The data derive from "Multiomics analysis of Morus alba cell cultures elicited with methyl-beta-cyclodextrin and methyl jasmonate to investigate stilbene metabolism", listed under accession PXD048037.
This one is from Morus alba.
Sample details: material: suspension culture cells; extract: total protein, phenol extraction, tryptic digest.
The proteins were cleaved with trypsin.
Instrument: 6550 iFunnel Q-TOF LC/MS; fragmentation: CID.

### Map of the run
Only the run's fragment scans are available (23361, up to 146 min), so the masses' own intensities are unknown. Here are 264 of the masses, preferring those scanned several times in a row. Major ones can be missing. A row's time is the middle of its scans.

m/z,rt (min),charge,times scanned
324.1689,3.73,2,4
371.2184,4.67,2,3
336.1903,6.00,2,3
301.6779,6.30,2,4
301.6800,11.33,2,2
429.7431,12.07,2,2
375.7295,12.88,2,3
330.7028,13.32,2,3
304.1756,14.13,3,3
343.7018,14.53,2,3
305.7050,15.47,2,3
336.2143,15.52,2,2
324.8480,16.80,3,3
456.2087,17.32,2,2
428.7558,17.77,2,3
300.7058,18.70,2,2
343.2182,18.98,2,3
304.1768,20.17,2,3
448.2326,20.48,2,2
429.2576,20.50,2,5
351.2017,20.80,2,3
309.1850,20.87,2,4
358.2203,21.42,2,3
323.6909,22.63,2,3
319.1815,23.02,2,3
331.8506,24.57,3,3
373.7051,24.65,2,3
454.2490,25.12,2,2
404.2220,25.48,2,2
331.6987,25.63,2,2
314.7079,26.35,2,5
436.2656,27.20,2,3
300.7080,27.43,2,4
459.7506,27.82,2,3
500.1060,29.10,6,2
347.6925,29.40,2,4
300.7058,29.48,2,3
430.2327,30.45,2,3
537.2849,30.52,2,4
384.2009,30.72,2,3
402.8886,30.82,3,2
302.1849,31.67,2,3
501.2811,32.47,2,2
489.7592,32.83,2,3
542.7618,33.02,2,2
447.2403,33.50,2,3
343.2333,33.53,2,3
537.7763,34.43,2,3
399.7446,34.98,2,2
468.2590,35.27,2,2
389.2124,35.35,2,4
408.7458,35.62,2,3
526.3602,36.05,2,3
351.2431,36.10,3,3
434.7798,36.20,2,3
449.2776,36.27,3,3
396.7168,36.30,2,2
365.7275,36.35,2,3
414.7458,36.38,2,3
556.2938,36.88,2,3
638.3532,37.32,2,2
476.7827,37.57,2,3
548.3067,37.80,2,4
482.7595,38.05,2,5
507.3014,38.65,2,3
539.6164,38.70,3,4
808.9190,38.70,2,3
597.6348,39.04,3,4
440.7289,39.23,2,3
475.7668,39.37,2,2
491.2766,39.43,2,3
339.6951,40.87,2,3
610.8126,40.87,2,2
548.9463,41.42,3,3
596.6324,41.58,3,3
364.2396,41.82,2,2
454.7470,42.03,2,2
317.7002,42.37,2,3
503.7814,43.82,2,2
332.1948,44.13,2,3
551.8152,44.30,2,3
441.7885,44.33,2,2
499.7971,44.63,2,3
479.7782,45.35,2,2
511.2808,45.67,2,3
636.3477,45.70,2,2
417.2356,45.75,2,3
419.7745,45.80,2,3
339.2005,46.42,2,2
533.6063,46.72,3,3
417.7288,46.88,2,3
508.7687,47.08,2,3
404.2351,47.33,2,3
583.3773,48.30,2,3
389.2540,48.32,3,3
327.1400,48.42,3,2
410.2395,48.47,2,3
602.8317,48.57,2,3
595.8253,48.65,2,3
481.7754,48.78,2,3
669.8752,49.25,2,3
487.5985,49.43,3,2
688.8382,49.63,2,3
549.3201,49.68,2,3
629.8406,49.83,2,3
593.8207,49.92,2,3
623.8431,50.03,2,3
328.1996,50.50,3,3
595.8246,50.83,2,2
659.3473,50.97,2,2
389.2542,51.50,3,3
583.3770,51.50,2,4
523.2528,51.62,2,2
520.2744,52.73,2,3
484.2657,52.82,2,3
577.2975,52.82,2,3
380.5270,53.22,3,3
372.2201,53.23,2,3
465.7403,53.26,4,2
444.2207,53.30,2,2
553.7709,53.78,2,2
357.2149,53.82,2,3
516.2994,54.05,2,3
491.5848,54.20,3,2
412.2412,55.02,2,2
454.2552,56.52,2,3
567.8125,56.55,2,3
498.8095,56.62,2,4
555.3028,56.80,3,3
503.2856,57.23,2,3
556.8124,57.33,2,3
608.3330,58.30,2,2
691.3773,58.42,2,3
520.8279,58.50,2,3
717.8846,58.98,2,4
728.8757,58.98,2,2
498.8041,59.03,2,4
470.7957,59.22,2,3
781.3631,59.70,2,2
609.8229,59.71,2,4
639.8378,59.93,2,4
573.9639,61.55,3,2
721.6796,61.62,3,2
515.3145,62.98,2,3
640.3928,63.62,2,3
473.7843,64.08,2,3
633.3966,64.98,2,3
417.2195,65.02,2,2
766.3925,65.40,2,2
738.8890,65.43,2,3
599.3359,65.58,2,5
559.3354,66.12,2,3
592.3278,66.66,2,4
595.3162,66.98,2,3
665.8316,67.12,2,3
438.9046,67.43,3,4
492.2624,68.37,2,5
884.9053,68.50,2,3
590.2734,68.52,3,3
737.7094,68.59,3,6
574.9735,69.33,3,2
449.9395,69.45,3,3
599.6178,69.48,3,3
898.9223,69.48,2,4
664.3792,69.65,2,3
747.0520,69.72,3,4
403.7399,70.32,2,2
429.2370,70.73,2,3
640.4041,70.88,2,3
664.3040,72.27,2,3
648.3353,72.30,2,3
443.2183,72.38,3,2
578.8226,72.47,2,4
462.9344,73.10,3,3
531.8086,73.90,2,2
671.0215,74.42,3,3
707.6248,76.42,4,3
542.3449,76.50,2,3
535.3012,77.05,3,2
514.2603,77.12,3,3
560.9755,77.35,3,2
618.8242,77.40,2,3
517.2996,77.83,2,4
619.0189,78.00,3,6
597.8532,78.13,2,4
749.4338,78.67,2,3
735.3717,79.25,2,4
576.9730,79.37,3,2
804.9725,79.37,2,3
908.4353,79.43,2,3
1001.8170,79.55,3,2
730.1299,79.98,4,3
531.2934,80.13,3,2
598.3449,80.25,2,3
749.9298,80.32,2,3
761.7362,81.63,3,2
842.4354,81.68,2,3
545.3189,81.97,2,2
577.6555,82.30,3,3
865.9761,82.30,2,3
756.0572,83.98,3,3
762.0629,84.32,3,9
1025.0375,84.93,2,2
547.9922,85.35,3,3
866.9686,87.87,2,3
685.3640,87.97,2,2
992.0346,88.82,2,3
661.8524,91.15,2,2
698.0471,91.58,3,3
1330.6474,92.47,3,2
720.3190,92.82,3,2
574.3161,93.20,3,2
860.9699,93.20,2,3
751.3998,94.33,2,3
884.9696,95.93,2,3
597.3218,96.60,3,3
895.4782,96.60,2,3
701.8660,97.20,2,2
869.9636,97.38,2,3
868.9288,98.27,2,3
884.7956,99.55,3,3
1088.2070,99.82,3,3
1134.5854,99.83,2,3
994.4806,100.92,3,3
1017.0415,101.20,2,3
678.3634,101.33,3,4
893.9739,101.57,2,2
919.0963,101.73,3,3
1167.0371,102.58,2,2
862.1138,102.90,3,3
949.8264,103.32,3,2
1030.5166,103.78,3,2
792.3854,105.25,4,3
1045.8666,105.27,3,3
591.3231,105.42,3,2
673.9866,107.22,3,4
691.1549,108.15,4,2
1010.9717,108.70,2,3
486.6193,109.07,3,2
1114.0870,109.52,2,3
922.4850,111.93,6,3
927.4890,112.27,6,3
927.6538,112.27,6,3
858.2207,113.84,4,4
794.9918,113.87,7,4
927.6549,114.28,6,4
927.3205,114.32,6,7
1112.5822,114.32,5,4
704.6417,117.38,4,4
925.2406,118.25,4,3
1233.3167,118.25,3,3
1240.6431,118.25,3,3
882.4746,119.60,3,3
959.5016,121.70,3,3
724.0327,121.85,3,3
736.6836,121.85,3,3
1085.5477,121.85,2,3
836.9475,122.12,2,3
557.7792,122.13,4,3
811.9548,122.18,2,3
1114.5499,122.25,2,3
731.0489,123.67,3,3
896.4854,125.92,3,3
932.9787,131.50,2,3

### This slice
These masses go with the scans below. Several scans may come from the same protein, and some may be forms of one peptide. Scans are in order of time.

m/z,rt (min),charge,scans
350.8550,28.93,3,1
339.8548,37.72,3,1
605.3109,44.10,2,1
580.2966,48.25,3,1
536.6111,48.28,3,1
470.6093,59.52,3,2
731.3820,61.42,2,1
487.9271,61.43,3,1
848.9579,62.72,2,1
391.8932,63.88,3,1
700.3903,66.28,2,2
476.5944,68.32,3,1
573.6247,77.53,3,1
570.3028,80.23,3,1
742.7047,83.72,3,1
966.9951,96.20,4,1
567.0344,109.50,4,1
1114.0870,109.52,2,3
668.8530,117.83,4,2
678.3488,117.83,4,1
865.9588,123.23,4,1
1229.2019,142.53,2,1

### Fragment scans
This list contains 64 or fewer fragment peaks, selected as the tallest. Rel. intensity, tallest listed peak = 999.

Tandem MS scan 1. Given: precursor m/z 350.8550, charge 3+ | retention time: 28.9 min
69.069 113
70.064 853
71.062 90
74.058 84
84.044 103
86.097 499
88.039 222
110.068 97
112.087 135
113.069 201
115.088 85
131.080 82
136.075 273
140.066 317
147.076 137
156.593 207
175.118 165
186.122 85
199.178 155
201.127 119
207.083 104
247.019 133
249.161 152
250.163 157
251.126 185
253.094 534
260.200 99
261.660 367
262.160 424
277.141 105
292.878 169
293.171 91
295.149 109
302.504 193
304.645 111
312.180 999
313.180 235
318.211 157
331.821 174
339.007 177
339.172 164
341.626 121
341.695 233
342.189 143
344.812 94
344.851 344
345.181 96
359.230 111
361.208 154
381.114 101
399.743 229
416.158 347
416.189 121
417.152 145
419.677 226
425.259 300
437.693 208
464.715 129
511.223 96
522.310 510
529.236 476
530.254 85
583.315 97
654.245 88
Peaks accounted for:
175.118: y(1)
312.180: y(2)
156.593: y(2)^2+
425.259: y(3)
522.310: y(4)
261.660: y(4)^2+
399.743: y(6)^2+
253.094: b(2)
416.158: b(3)
529.236: b(4)
295.149: y(2)-NH3
511.223: b(4)-H2O
304.645: b(5)-H2O^2+
88.039: a(1)
344.851: p-H2O^3+
345.181: p-NH3^3+
70.064: immonium P
86.097: immonium L/I
112.087: immonium R-NH3
136.075: immonium Y
Assignment: DHYLPIHR
Est. probability: 99%
From: ATP synthase subunit beta (L484_025862, W9R2H6, Morus notabilis)

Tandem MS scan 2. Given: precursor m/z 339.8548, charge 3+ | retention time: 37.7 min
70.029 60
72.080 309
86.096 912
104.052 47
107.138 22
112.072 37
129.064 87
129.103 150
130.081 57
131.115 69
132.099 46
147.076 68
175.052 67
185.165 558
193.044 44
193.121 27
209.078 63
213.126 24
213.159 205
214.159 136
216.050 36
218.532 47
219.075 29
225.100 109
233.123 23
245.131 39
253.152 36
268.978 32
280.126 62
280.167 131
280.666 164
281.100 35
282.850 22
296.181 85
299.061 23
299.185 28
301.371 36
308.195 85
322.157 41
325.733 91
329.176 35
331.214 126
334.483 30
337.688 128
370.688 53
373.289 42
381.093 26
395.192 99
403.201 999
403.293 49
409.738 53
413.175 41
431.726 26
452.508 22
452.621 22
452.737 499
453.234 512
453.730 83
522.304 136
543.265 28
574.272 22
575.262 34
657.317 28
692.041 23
Peaks accounted for:
331.214: y(2)
280.167: y(4)^2+
337.688: y(5)^2+
403.201: y(6)^2+
452.737: y(7)^2+
213.159: b(2)
185.165: a(2)
72.080: immonium V
86.096: immonium L/I
104.052: immonium M
Assignment: LVMDLDRR
Est. probability: 90%
From: Luc7-like protein 3 (L484_001267, W9SDJ6, Morus notabilis)

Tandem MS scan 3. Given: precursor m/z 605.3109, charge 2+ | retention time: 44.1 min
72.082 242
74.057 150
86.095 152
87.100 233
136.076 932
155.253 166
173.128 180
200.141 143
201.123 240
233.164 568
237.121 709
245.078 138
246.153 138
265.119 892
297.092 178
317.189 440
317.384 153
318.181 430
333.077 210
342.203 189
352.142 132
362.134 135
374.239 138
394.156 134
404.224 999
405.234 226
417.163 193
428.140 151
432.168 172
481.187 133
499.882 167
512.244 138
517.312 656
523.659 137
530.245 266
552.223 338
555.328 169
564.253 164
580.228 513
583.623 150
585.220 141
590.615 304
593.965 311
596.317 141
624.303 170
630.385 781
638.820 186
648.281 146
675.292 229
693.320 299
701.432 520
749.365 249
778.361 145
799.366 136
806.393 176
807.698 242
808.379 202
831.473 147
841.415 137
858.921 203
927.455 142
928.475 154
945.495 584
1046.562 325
Peaks accounted for:
246.153: y(2)
317.189: y(3)
404.224: y(4)
517.312: y(5)
630.385: y(6)
701.432: y(7)
945.495: y(9)
1046.562: y(10)
265.119: b(2)
580.228: b(5)
693.320: b(6)
806.393: b(7)
928.475: y(9)-NH3
362.134: b(3)-H2O
675.292: b(6)-H2O
237.121: a(2)
173.128: internal IS-CO
201.123: internal IS
245.078: internal DE
417.163: internal TDEA
86.095: immonium L/I
136.076: immonium Y
Assignment: YTDEALISAAR
Est. probability: 99%
From: Chaperone protein ClpC (L484_005194, W9R8X7, Morus notabilis)

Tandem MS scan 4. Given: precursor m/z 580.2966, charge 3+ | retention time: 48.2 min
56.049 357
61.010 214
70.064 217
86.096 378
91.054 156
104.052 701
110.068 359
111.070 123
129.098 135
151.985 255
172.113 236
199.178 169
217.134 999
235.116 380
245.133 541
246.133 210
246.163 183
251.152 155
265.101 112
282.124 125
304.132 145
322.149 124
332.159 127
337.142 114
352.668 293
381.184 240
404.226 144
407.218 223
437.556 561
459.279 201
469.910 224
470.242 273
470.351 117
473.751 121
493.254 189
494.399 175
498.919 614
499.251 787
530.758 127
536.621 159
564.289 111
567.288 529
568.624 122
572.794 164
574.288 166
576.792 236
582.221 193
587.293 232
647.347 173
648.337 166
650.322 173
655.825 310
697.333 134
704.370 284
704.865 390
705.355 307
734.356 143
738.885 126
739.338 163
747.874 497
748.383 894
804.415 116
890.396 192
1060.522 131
Peaks accounted for:
404.226: y(4)
567.288: y(5)
381.184: y(7)^2+
890.396: y(8)
1060.522: y(10)
530.758: y(10)^2+
587.293: y(11)^2+
655.825: y(12)^2+
704.370: y(13)^2+
469.910: y(13)^3+
747.874: y(14)^2+
498.919: y(14)^3+
804.415: y(15)^2+
245.133: b(2)
332.159: b(3)
738.885: y(14)-H2O^2+
217.134: a(2)
574.288: p-H2O^3+
322.149: internal SPH
647.347: internal PHILGE
70.064: immonium P
86.096: immonium L/I
104.052: immonium M
470.242: y(13)^3+ iso1
499.251: y(14)^3+ iso1
Assignment: MLSPHILGEGHYGTAR
Est. probability: 99%
From: ATP synthase subunit beta (L484_025862, W9R2H6, Morus notabilis)

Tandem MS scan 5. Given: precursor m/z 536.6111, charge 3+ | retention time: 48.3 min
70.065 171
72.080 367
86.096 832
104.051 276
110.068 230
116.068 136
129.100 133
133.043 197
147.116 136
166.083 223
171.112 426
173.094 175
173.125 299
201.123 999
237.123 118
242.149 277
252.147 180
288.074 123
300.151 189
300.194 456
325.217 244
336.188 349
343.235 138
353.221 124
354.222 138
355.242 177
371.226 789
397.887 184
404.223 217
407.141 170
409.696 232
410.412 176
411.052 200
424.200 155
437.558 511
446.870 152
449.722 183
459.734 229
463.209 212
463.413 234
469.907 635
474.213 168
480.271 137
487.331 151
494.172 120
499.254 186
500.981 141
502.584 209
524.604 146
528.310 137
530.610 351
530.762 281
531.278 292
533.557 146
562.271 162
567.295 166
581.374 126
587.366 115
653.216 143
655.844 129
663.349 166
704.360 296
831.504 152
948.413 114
Against scan 4, this peptide measures about 131.06 Da lighter. Shared peaks include scan 4's y(4), y(5), y(10)^2+ and y(13)^3+.
Peaks accounted for:
404.223: y(4)
567.295: y(5)
704.360: y(6)
474.213: y(9)^2+
530.762: y(10)^2+
655.844: y(12)^2+
437.558: y(12)^3+
469.907: y(13)^3+
201.123: b(2)
173.125: a(2)
530.610: p-H2O^3+
70.065: immonium P
86.096: immonium L/I
Assignment: LSPHILGEGHYGTAR
Est. probability: 90%
From: ATP synthase subunit beta (L484_025862, W9R2H6, Morus notabilis)

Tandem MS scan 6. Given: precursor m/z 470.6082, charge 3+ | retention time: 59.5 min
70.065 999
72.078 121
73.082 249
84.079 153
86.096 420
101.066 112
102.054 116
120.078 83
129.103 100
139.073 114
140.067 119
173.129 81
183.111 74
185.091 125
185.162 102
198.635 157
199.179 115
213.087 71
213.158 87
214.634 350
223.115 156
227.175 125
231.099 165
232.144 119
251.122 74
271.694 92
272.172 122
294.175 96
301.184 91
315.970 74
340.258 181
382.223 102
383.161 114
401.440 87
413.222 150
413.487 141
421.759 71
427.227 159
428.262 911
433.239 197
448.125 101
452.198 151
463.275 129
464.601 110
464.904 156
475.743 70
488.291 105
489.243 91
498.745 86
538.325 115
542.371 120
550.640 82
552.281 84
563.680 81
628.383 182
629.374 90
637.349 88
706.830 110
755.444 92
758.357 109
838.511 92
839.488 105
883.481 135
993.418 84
Peaks accounted for:
232.144: y(2)
428.262: y(4)
214.634: y(4)^2+
628.383: y(6)
838.511: y(8)
463.275: y(9)^2+
213.158: b(2)
883.481: b(9)
185.162: a(2)
464.601: p-H2O^3+
70.065: immonium P
72.078: immonium V
86.096: immonium L/I
Assignment: VLNTGSPITVPVGR
Est. probability: 99%
From: ATP synthase subunit beta (L484_025862, W9R2H6, Morus notabilis)

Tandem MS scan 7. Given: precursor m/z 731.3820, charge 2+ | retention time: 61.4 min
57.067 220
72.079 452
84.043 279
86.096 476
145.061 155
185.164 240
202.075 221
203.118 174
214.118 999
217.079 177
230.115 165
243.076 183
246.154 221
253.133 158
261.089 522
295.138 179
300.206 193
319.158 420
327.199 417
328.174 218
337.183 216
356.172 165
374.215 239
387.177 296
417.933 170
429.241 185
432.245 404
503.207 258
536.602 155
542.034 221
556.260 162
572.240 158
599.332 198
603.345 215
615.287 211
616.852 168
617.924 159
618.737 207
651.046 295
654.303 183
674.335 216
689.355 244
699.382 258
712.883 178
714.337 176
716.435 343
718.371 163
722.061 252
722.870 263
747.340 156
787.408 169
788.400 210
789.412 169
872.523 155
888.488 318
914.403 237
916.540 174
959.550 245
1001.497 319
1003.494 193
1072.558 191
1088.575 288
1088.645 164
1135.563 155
Peaks accounted for:
319.158: y(3)
432.245: y(4)
603.345: y(5)
716.435: y(6)
872.523: y(8)
959.550: y(9)
1088.575: y(10)
261.089: b(2)
243.076: b(2)-H2O
572.240: b(5)-H2O
722.870: p-NH3^2+
72.079: immonium V
84.043: immonium E-H2O
86.096: immonium L/I
Assignment: EMIESGVIK(+43.01)LGDK
Est. probability: 90%
From: ATP synthase subunit beta (L484_025862, W9R2H6, Morus notabilis)

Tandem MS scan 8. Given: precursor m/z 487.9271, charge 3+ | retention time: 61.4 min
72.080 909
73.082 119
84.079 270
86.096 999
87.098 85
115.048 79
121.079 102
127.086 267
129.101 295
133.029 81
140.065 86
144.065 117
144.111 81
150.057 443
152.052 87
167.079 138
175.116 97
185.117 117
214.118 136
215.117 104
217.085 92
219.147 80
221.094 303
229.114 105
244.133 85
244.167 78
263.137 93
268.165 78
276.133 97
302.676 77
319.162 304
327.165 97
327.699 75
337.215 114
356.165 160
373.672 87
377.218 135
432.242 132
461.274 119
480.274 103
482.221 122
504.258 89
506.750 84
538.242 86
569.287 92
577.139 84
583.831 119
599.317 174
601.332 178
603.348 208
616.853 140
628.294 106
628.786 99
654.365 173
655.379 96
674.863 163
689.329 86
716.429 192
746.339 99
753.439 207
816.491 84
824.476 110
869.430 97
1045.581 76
The same neutral mass as scan 7, at another charge and at about the same time. Recurring here: that scan's y(3), y(4), y(5) and y(6).
Peaks accounted for:
319.162: y(3)
432.242: y(4)
603.348: y(5)
716.429: y(6)
480.274: y(9)^2+
601.332: y(11)^2+
746.339: b(7)
129.101: y(1)-H2O
244.133: y(2)-H2O
356.165: b(3)-H2O
72.080: immonium V
86.096: immonium L/I
73.082: immonium V iso1
87.098: immonium L/I iso1
Assignment: EMIESGVIK(+43.01)LGDK
Est. probability: 90%
From: ATP synthase subunit beta (L484_025862, W9R2H6, Morus notabilis)

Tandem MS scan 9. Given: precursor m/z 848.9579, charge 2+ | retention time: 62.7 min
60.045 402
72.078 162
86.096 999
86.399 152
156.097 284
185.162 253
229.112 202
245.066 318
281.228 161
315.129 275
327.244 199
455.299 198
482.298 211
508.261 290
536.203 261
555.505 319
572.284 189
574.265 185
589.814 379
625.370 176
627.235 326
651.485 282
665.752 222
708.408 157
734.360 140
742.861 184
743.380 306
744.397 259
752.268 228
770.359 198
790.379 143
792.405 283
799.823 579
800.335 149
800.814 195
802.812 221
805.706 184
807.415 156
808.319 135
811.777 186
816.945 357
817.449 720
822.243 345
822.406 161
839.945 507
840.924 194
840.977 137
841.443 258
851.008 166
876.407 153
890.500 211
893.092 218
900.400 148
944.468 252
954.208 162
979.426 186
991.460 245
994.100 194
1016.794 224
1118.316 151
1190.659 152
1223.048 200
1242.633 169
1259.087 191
Peaks accounted for:
508.261: y(4)
807.415: y(7)
944.468: y(8)
572.284: y(10)^2+
1242.633: y(11)
792.405: y(14)^2+
890.500: b(8)
790.379: y(7)-NH3
734.360: y(13)-NH3^2+
185.162: a(2)
839.945: p-H2O^2+
60.045: immonium S
72.078: immonium V
86.096: immonium L/I
Assignment: LVLEVAQHLGESM(+15.99)VR
Est. probability: 90%
From: ATP synthase subunit beta (L484_025862, W9R2H6, Morus notabilis)

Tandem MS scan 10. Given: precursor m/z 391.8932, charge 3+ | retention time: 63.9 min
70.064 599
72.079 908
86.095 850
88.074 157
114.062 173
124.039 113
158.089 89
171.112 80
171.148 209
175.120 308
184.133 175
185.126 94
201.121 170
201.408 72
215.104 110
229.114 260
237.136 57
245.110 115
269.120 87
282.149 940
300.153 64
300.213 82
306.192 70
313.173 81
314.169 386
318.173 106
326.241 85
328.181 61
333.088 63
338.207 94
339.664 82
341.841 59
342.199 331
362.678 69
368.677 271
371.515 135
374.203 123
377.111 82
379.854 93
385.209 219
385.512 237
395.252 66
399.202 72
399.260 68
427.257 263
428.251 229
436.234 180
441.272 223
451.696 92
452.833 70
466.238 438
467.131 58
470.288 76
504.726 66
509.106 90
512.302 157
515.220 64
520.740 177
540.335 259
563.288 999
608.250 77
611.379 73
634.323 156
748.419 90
Peaks accounted for:
175.120: y(1)
466.238: y(3)
563.288: y(4)
282.149: y(4)^2+
634.323: y(5)
374.203: y(6)^2+
314.169: b(3)
427.257: b(4)
540.335: b(5)
611.379: b(6)
158.089: y(1)-NH3
171.148: a(2)
399.260: a(4)
185.126: internal LA
215.104: internal VD
342.199: internal DLL
70.064: immonium P
72.079: immonium V
86.095: immonium L/I
Assignment: VVDLLAPYQR
Est. probability: 99%
From: ATP synthase subunit beta (L484_025862, W9R2H6, Morus notabilis)

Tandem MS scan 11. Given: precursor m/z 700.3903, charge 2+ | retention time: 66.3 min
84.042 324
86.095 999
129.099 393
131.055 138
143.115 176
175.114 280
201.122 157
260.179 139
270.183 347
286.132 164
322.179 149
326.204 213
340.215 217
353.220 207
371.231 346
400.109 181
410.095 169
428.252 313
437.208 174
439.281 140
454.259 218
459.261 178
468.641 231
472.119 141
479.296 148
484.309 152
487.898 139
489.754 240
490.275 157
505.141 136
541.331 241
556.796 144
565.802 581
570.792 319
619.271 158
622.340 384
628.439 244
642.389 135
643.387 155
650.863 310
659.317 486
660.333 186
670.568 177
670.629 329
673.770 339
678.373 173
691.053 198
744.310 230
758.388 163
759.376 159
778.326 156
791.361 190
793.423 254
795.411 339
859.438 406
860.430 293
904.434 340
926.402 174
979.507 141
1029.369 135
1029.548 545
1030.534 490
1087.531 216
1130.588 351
Peaks accounted for:
659.317: y(5)
758.388: y(6)
859.438: y(7)
1029.548: y(9)
1130.588: y(10)
565.802: y(10)^2+
622.340: y(11)^2+
650.863: y(12)^2+
270.183: b(3)
371.231: b(4)
428.252: b(5)
541.331: b(6)
642.389: b(7)
556.796: y(10)-H2O^2+
353.220: b(4)-H2O
86.095: immonium L/I
Assignment: VGLTGLTVAEHFR
Est. probability: 99%
From: ATP synthase subunit beta (L484_025862, W9R2H6, Morus notabilis)

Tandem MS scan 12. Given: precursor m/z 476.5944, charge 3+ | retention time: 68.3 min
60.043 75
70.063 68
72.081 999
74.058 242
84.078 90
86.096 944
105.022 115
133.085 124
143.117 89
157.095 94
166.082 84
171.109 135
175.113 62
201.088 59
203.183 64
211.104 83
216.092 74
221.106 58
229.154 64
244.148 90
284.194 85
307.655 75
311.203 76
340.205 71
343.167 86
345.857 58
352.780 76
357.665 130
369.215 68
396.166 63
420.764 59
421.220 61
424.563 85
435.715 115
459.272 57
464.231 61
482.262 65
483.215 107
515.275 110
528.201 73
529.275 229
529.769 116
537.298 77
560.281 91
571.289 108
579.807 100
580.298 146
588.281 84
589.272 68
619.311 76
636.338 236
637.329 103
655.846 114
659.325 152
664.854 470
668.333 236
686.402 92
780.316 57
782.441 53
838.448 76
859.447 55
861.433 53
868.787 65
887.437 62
Compared with scan 11, the neutral mass is about 28.00 Da heavier. Shared peaks include scan 11's y(5). Shifted by that mass, divided by the ion's charge: that scan's y(7) to 887.437, y(10)^2+ to 579.807, y(11)^2+ to 636.338, y(12)^2+ to 664.854.
Peaks accounted for:
588.281: y(4)
659.325: y(5)
887.437: y(7)
529.275: y(9)^2+
579.807: y(10)^2+
636.338: y(11)^2+
424.563: y(11)^3+
664.854: y(12)^2+
157.095: b(2)
435.715: y(7)-NH3^2+
571.289: y(10)-NH3^2+
655.846: y(12)-H2O^2+
201.088: internal AE
72.081: immonium V
86.096: immonium L/I
Assignment: VGLTGLT(+27.99)VAEHFR
Est. probability: 75%
Runners-up: VGLT(+27.99)GLTVAEHFR (prob. 10%)
From: ATP synthase subunit beta (L484_025862, W9R2H6, Morus notabilis)

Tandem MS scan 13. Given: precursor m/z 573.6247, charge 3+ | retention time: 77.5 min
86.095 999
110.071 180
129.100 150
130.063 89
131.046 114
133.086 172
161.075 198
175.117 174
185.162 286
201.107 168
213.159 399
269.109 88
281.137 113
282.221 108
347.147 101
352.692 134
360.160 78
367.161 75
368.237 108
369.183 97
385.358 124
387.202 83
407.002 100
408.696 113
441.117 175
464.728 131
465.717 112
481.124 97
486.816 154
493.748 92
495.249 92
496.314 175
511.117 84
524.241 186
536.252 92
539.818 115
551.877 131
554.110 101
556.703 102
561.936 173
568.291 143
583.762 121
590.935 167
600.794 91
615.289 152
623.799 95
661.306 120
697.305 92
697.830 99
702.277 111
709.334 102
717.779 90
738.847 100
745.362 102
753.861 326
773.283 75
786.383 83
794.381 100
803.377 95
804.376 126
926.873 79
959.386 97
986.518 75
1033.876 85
Peaks accounted for:
175.117: y(1)
697.305: y(12)^2+
753.861: y(13)^2+
803.377: y(14)^2+
213.159: b(2)
464.728: b(8)^2+
661.306: y(6)-NH3
387.202: y(7)-H2O^2+
794.381: y(14)-H2O^2+
185.162: a(2)
86.095: immonium L/I
110.071: immonium H
Assignment: LVLEVAQHLGESMVR, carrying a calcium ion in place of two protons (+37.947 Da) at an undetermined site
Est. probability: 40%
From: ATP synthase subunit beta (L484_025862, W9R2H6, Morus notabilis), if the peptide is right

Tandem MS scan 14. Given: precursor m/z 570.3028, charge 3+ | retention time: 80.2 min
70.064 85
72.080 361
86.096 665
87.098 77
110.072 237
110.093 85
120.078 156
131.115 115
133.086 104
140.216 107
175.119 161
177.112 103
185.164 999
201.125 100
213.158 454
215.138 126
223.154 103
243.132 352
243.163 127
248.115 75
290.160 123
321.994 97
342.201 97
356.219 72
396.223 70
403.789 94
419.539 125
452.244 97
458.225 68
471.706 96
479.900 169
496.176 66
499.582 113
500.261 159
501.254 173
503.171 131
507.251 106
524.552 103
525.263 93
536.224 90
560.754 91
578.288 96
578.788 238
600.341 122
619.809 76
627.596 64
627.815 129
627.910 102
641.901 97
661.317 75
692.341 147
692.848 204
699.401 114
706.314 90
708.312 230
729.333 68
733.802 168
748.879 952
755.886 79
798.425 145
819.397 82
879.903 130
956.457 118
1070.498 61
Relative to scan 9, this peptide measures about 11.99 Da heavier. Moved by the same mass, divided by the ion's charge: that scan's y(7) to 819.397, y(8) to 956.457, y(10)^2+ to 578.288.
Peaks accounted for:
175.119: y(1)
706.314: y(6)
819.397: y(7)
956.457: y(8)
578.288: y(10)^2+
627.815: y(11)^2+
692.341: y(12)^2+
748.879: y(13)^2+
798.425: y(14)^2+
213.158: b(2)
185.164: a(2)
215.138: internal LE-CO
243.132: internal LE
342.201: internal VLE
72.080: immonium V
86.096: immonium L/I
110.072: immonium H
87.098: immonium L/I iso1
692.848: y(12)^2+ iso1
Assignment: LVLEVAQHLGES(+27.99)MVR
Est. probability: 80%
From: ATP synthase subunit beta (L484_025862, W9R2H6, Morus notabilis), if the peptide is right

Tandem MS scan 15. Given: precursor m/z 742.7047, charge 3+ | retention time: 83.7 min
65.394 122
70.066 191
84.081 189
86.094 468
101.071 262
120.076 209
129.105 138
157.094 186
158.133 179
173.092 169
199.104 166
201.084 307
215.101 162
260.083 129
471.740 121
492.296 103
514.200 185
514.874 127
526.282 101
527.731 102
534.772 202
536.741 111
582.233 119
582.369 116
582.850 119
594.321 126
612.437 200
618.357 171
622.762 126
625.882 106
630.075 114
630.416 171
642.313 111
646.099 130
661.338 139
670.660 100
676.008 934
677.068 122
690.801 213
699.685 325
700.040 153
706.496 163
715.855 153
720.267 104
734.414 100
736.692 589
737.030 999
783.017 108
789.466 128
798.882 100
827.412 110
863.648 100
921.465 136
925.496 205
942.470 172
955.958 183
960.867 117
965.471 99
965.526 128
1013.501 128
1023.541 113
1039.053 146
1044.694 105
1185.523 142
Peaks accounted for: no assignments
Assignment: not identified

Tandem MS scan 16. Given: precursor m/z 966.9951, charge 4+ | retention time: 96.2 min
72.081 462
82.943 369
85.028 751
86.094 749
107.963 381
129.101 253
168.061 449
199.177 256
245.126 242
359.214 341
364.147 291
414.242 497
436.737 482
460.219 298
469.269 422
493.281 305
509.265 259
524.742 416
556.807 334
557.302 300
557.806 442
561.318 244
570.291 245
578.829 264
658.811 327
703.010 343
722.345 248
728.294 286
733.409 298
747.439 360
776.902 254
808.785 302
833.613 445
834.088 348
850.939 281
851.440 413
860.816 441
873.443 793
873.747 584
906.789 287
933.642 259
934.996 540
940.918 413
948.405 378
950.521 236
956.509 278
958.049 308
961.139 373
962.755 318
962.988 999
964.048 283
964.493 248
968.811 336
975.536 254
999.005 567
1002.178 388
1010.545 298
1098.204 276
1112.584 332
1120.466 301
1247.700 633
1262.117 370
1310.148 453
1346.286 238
Peaks accounted for:
747.439: y(7)
975.536: y(9)
1112.584: y(10)
556.807: y(10)^2+
850.939: y(16)^2+
934.996: y(18)^2+
873.443: y(25)^3+
436.737: b(9)^2+
493.281: b(10)^2+
1247.700: b(12)
776.902: b(15)^2+
999.005: b(19)^2+
245.126: y(2)-NH3
469.269: b(5)-H2O
557.302: b(6)-NH3
962.755: p-NH3^4+
72.081: immonium V
86.094: immonium L/I
851.440: y(16)^2+ iso1
Assignment: KGSITSVQAIYVPADDLTDPAPATTFAHLDATTVLSR + a sodium ion in place of a proton (+21.982 Da) (site open)
Est. probability: 40%
From: ATP synthase subunit beta (L484_025862, W9R2H6, Morus notabilis), if the peptide is right

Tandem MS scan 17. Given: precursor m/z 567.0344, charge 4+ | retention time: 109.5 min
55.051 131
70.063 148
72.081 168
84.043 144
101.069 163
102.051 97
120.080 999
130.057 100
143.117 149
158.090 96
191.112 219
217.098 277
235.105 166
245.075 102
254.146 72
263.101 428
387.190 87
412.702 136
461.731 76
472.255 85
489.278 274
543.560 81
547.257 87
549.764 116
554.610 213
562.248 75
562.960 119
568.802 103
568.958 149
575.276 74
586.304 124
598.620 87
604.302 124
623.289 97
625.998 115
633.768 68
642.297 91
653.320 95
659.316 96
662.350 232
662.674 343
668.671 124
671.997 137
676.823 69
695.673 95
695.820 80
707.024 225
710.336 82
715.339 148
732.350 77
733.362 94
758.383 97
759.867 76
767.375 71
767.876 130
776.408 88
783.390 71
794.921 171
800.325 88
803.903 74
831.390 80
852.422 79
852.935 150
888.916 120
Peaks accounted for:
489.278: y(4)
604.302: y(5)
732.350: y(6)
642.297: y(11)^2+
803.903: y(14)^2+
852.422: y(15)^2+
263.101: b(2)
562.248: b(5)
158.090: y(1)-NH3
472.255: y(4)-NH3
715.339: y(6)-NH3
547.257: y(9)-H2O^2+
235.105: a(2)
70.063: immonium P
72.081: immonium V
84.043: immonium E-H2O
101.069: immonium Q
120.080: immonium F
Assignment: FDEGLPPILTALEVQDNSIR, carrying a calcium ion in place of two protons (+37.947 Da) at an undetermined site
Est. probability: 40%
From: ATP synthase subunit beta (L484_025862, W9R2H6, Morus notabilis), if the peptide is right

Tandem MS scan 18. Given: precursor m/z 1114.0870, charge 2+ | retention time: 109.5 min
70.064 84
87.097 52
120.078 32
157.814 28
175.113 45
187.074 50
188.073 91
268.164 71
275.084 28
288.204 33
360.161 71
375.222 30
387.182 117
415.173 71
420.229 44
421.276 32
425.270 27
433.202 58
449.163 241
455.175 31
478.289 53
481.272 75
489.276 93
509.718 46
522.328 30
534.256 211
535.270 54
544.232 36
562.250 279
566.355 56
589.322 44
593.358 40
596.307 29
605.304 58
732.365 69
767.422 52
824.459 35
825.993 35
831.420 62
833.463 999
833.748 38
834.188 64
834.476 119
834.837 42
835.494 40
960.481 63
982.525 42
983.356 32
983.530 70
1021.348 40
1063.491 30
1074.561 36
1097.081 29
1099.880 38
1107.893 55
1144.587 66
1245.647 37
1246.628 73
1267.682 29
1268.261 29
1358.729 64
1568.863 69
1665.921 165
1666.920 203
Peaks accounted for:
288.204: y(2)
489.276: y(4)
732.365: y(6)
960.481: y(8)
1144.587: y(10)
1245.647: y(11)
1358.729: y(12)
1568.863: y(14)
1665.921: y(15)
833.463: y(15)^2+
449.163: b(4)
562.250: b(5)
982.525: b(9)
1267.682: b(12)
824.459: y(15)-H2O^2+
544.232: b(5)-H2O
534.256: a(5)
268.164: internal GLP
522.328: internal PPILT
70.064: immonium P
120.078: immonium F
1666.920: y(15) iso1
Assignment: FDEGLPPILTALEVQDNSIR
Est. probability: 99%
From: ATP synthase subunit beta (L484_025862, W9R2H6, Morus notabilis)

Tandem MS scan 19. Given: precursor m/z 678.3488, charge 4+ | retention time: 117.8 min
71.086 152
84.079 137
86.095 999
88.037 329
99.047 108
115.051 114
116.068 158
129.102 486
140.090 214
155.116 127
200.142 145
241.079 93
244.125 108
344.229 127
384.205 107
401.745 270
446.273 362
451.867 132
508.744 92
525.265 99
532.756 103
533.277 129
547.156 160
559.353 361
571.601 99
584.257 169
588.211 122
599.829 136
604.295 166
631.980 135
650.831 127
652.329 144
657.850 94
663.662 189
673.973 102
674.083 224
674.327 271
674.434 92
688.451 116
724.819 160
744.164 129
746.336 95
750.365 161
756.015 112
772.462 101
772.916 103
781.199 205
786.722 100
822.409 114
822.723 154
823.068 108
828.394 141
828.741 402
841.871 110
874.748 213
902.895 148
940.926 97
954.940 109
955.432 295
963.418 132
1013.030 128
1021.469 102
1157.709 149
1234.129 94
Peaks accounted for: no assignments
Assignment: unassigned

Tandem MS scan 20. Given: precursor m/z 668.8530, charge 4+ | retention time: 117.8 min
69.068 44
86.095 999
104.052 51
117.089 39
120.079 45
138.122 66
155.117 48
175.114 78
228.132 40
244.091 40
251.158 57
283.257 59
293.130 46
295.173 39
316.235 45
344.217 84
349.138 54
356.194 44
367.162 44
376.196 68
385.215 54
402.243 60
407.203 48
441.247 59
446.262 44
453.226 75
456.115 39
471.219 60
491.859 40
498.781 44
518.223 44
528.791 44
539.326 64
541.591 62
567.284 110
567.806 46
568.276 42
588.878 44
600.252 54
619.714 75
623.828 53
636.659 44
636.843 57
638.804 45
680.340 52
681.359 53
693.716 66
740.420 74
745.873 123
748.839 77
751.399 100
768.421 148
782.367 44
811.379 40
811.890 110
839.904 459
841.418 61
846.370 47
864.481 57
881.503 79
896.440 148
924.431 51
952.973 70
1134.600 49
Peaks accounted for:
446.262: y(4)
567.284: y(10)^2+
623.828: y(11)^2+
745.873: y(13)^2+
811.379: y(14)^2+
839.904: y(15)^2+
896.440: y(16)^2+
952.973: y(17)^2+
228.132: b(2)
356.194: b(3)
471.219: b(4)
768.421: b(7)
881.503: b(8)
751.399: b(7)-NH3
864.481: b(8)-NH3
244.091: internal QD
86.095: immonium L/I
104.052: immonium M
Assignment: NLQDIIAILGMDELSEDDKLTVAR
Est. probability: 90%
From: ATP synthase subunit beta (L484_025862, W9R2H6, Morus notabilis)

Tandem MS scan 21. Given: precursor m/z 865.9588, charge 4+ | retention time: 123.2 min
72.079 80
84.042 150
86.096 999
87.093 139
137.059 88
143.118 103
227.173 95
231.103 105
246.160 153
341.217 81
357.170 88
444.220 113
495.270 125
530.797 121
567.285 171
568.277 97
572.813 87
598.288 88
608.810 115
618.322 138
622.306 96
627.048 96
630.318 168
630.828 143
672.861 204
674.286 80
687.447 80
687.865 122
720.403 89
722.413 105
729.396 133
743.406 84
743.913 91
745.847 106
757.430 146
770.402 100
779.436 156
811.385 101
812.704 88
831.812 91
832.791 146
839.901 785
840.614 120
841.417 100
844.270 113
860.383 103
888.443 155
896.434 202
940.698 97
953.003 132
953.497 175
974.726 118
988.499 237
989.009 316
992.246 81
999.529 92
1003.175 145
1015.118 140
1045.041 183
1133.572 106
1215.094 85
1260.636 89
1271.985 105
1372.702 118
Peaks accounted for:
246.160: y(2)
687.447: y(6)
1133.572: y(10)
567.285: y(10)^2+
811.385: y(14)^2+
839.901: y(15)^2+
896.434: y(16)^2+
953.003: y(17)^2+
988.499: y(18)^2+
1045.041: y(19)^2+
341.217: b(3)
618.322: b(5)
572.813: b(9)^2+
630.318: b(10)^2+
1372.702: b(11)
743.406: b(12)^2+
999.529: b(8)-NH3
770.402: b(13)-NH3^2+
227.173: internal II
72.079: immonium V
86.096: immonium L/I
743.913: b(12)^2+ iso1
953.497: y(17)^2+ iso1
989.009: y(18)^2+ iso1
Assignment: VLQNYK(+43.01)NLQDIIAILGMDELSEDDKLTVAR
Est. probability: 35%
From: ATP synthase subunit beta (L484_025862, W9R2H6, Morus notabilis), if the peptide is right

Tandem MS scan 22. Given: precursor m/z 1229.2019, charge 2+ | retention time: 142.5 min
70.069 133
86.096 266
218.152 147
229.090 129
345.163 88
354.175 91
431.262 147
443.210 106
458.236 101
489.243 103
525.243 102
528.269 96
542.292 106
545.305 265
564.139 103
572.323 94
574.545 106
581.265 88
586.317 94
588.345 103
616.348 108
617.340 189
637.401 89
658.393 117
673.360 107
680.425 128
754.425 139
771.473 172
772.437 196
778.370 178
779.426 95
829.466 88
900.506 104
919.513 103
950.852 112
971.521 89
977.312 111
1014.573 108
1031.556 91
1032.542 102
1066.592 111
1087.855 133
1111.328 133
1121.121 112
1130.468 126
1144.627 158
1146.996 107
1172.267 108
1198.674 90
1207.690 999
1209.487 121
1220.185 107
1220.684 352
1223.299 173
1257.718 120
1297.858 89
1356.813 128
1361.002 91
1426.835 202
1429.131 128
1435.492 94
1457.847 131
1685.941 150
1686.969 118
Peaks accounted for:
218.152: y(2)
658.393: y(6)
771.473: y(7)
900.506: y(8)
1031.556: y(9)
1144.627: y(10)
1257.718: y(11)
1356.813: y(12)
1457.847: y(13)
1685.941: y(15)
431.262: b(4)
545.305: b(6)
616.348: b(7)
673.360: b(8)
772.437: b(9)
829.466: b(10)
1426.835: b(15)
528.269: y(5)-NH3
754.425: b(9)-H2O
542.292: b(12)-H2O^2+
1220.185: p-H2O^2+
1220.684: p-NH3^2+
86.096: immonium L/I
Assignment: IGLFGGAGVGK(+43.01)TVLIMELINNVAK
Est. probability: 90%
From: ATP synthase subunit beta (L484_025862, W9R2H6, Morus notabilis)

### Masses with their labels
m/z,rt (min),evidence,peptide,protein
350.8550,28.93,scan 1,DHYLPIHR,ATP synthase subunit beta (W9R2H6)
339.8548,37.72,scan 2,LVMDLDRR,Luc7-like protein 3 (W9SDJ6)
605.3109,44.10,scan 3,YTDEALISAAR,Chaperone protein ClpC (W9R8X7)
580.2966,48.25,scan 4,MLSPHILGEGHYGTAR,ATP synthase subunit beta (W9R2H6)
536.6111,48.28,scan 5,LSPHILGEGHYGTAR,ATP synthase subunit beta (W9R2H6)
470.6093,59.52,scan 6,VLNTGSPITVPVGR,ATP synthase subunit beta (W9R2H6)
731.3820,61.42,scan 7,EMIESGVIK(+43.01)LGDK,ATP synthase subunit beta (W9R2H6)
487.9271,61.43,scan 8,EMIESGVIK(+43.01)LGDK,ATP synthase subunit beta (W9R2H6)
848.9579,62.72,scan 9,LVLEVAQHLGESM(+15.99)VR,ATP synthase subunit beta (W9R2H6)
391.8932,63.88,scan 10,VVDLLAPYQR,ATP synthase subunit beta (W9R2H6)
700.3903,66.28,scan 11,VGLTGLTVAEHFR,ATP synthase subunit beta (W9R2H6)
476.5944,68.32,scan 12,VGLTGLT(+27.99)VAEHFR (site uncertain),ATP synthase subunit beta (W9R2H6)
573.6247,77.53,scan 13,"LVLEVAQHLGESMVR plus a calcium ion in place of two protons (+37.947 Da), site not determined (only a guess)","ATP synthase subunit beta (W9R2H6), if the peptide is right"
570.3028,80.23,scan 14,LVLEVAQHLGES(+27.99)MVR (uncertain),"ATP synthase subunit beta (W9R2H6), if the peptide is right"
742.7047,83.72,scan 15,unknown,-
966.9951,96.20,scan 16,KGSITSVQAIYVPADDLTDPAPATTFAHLDATTVLSR with a sodium ion in place of a proton (+21.982 Da) (unlocalised) (only a guess),"ATP synthase subunit beta (W9R2H6), if the peptide is right"
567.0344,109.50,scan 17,"FDEGLPPILTALEVQDNSIR plus a calcium ion in place of two protons (+37.947 Da), site not determined (only a guess)","ATP synthase subunit beta (W9R2H6), if the peptide is right"
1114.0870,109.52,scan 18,FDEGLPPILTALEVQDNSIR,ATP synthase subunit beta (W9R2H6)
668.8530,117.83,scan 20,NLQDIIAILGMDELSEDDKLTVAR,ATP synthase subunit beta (W9R2H6)
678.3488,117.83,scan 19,unknown,-
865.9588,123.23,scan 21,VLQNYK(+43.01)NLQDIIAILGMDELSEDDKLTVAR (only a guess),"ATP synthase subunit beta (W9R2H6), if the peptide is right"
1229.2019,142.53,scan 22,IGLFGGAGVGK(+43.01)TVLIMELINNVAK,ATP synthase subunit beta (W9R2H6)

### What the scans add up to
- Scans 1, 4, 5, 6, 7, 8, 9, 10, 11, 12, 18, 20 and 22: 11 peptides of ATP synthase subunit beta (L484_025862, W9R2H6, Morus notabilis). These scans cover residues 99-133, 149-162, 185-192, 213-222, 226-249, 273-285, 308-320, 433-448 and 459-482 of its 555 residues. Scans 13, 14, 16, 17 and 21 may belong here too.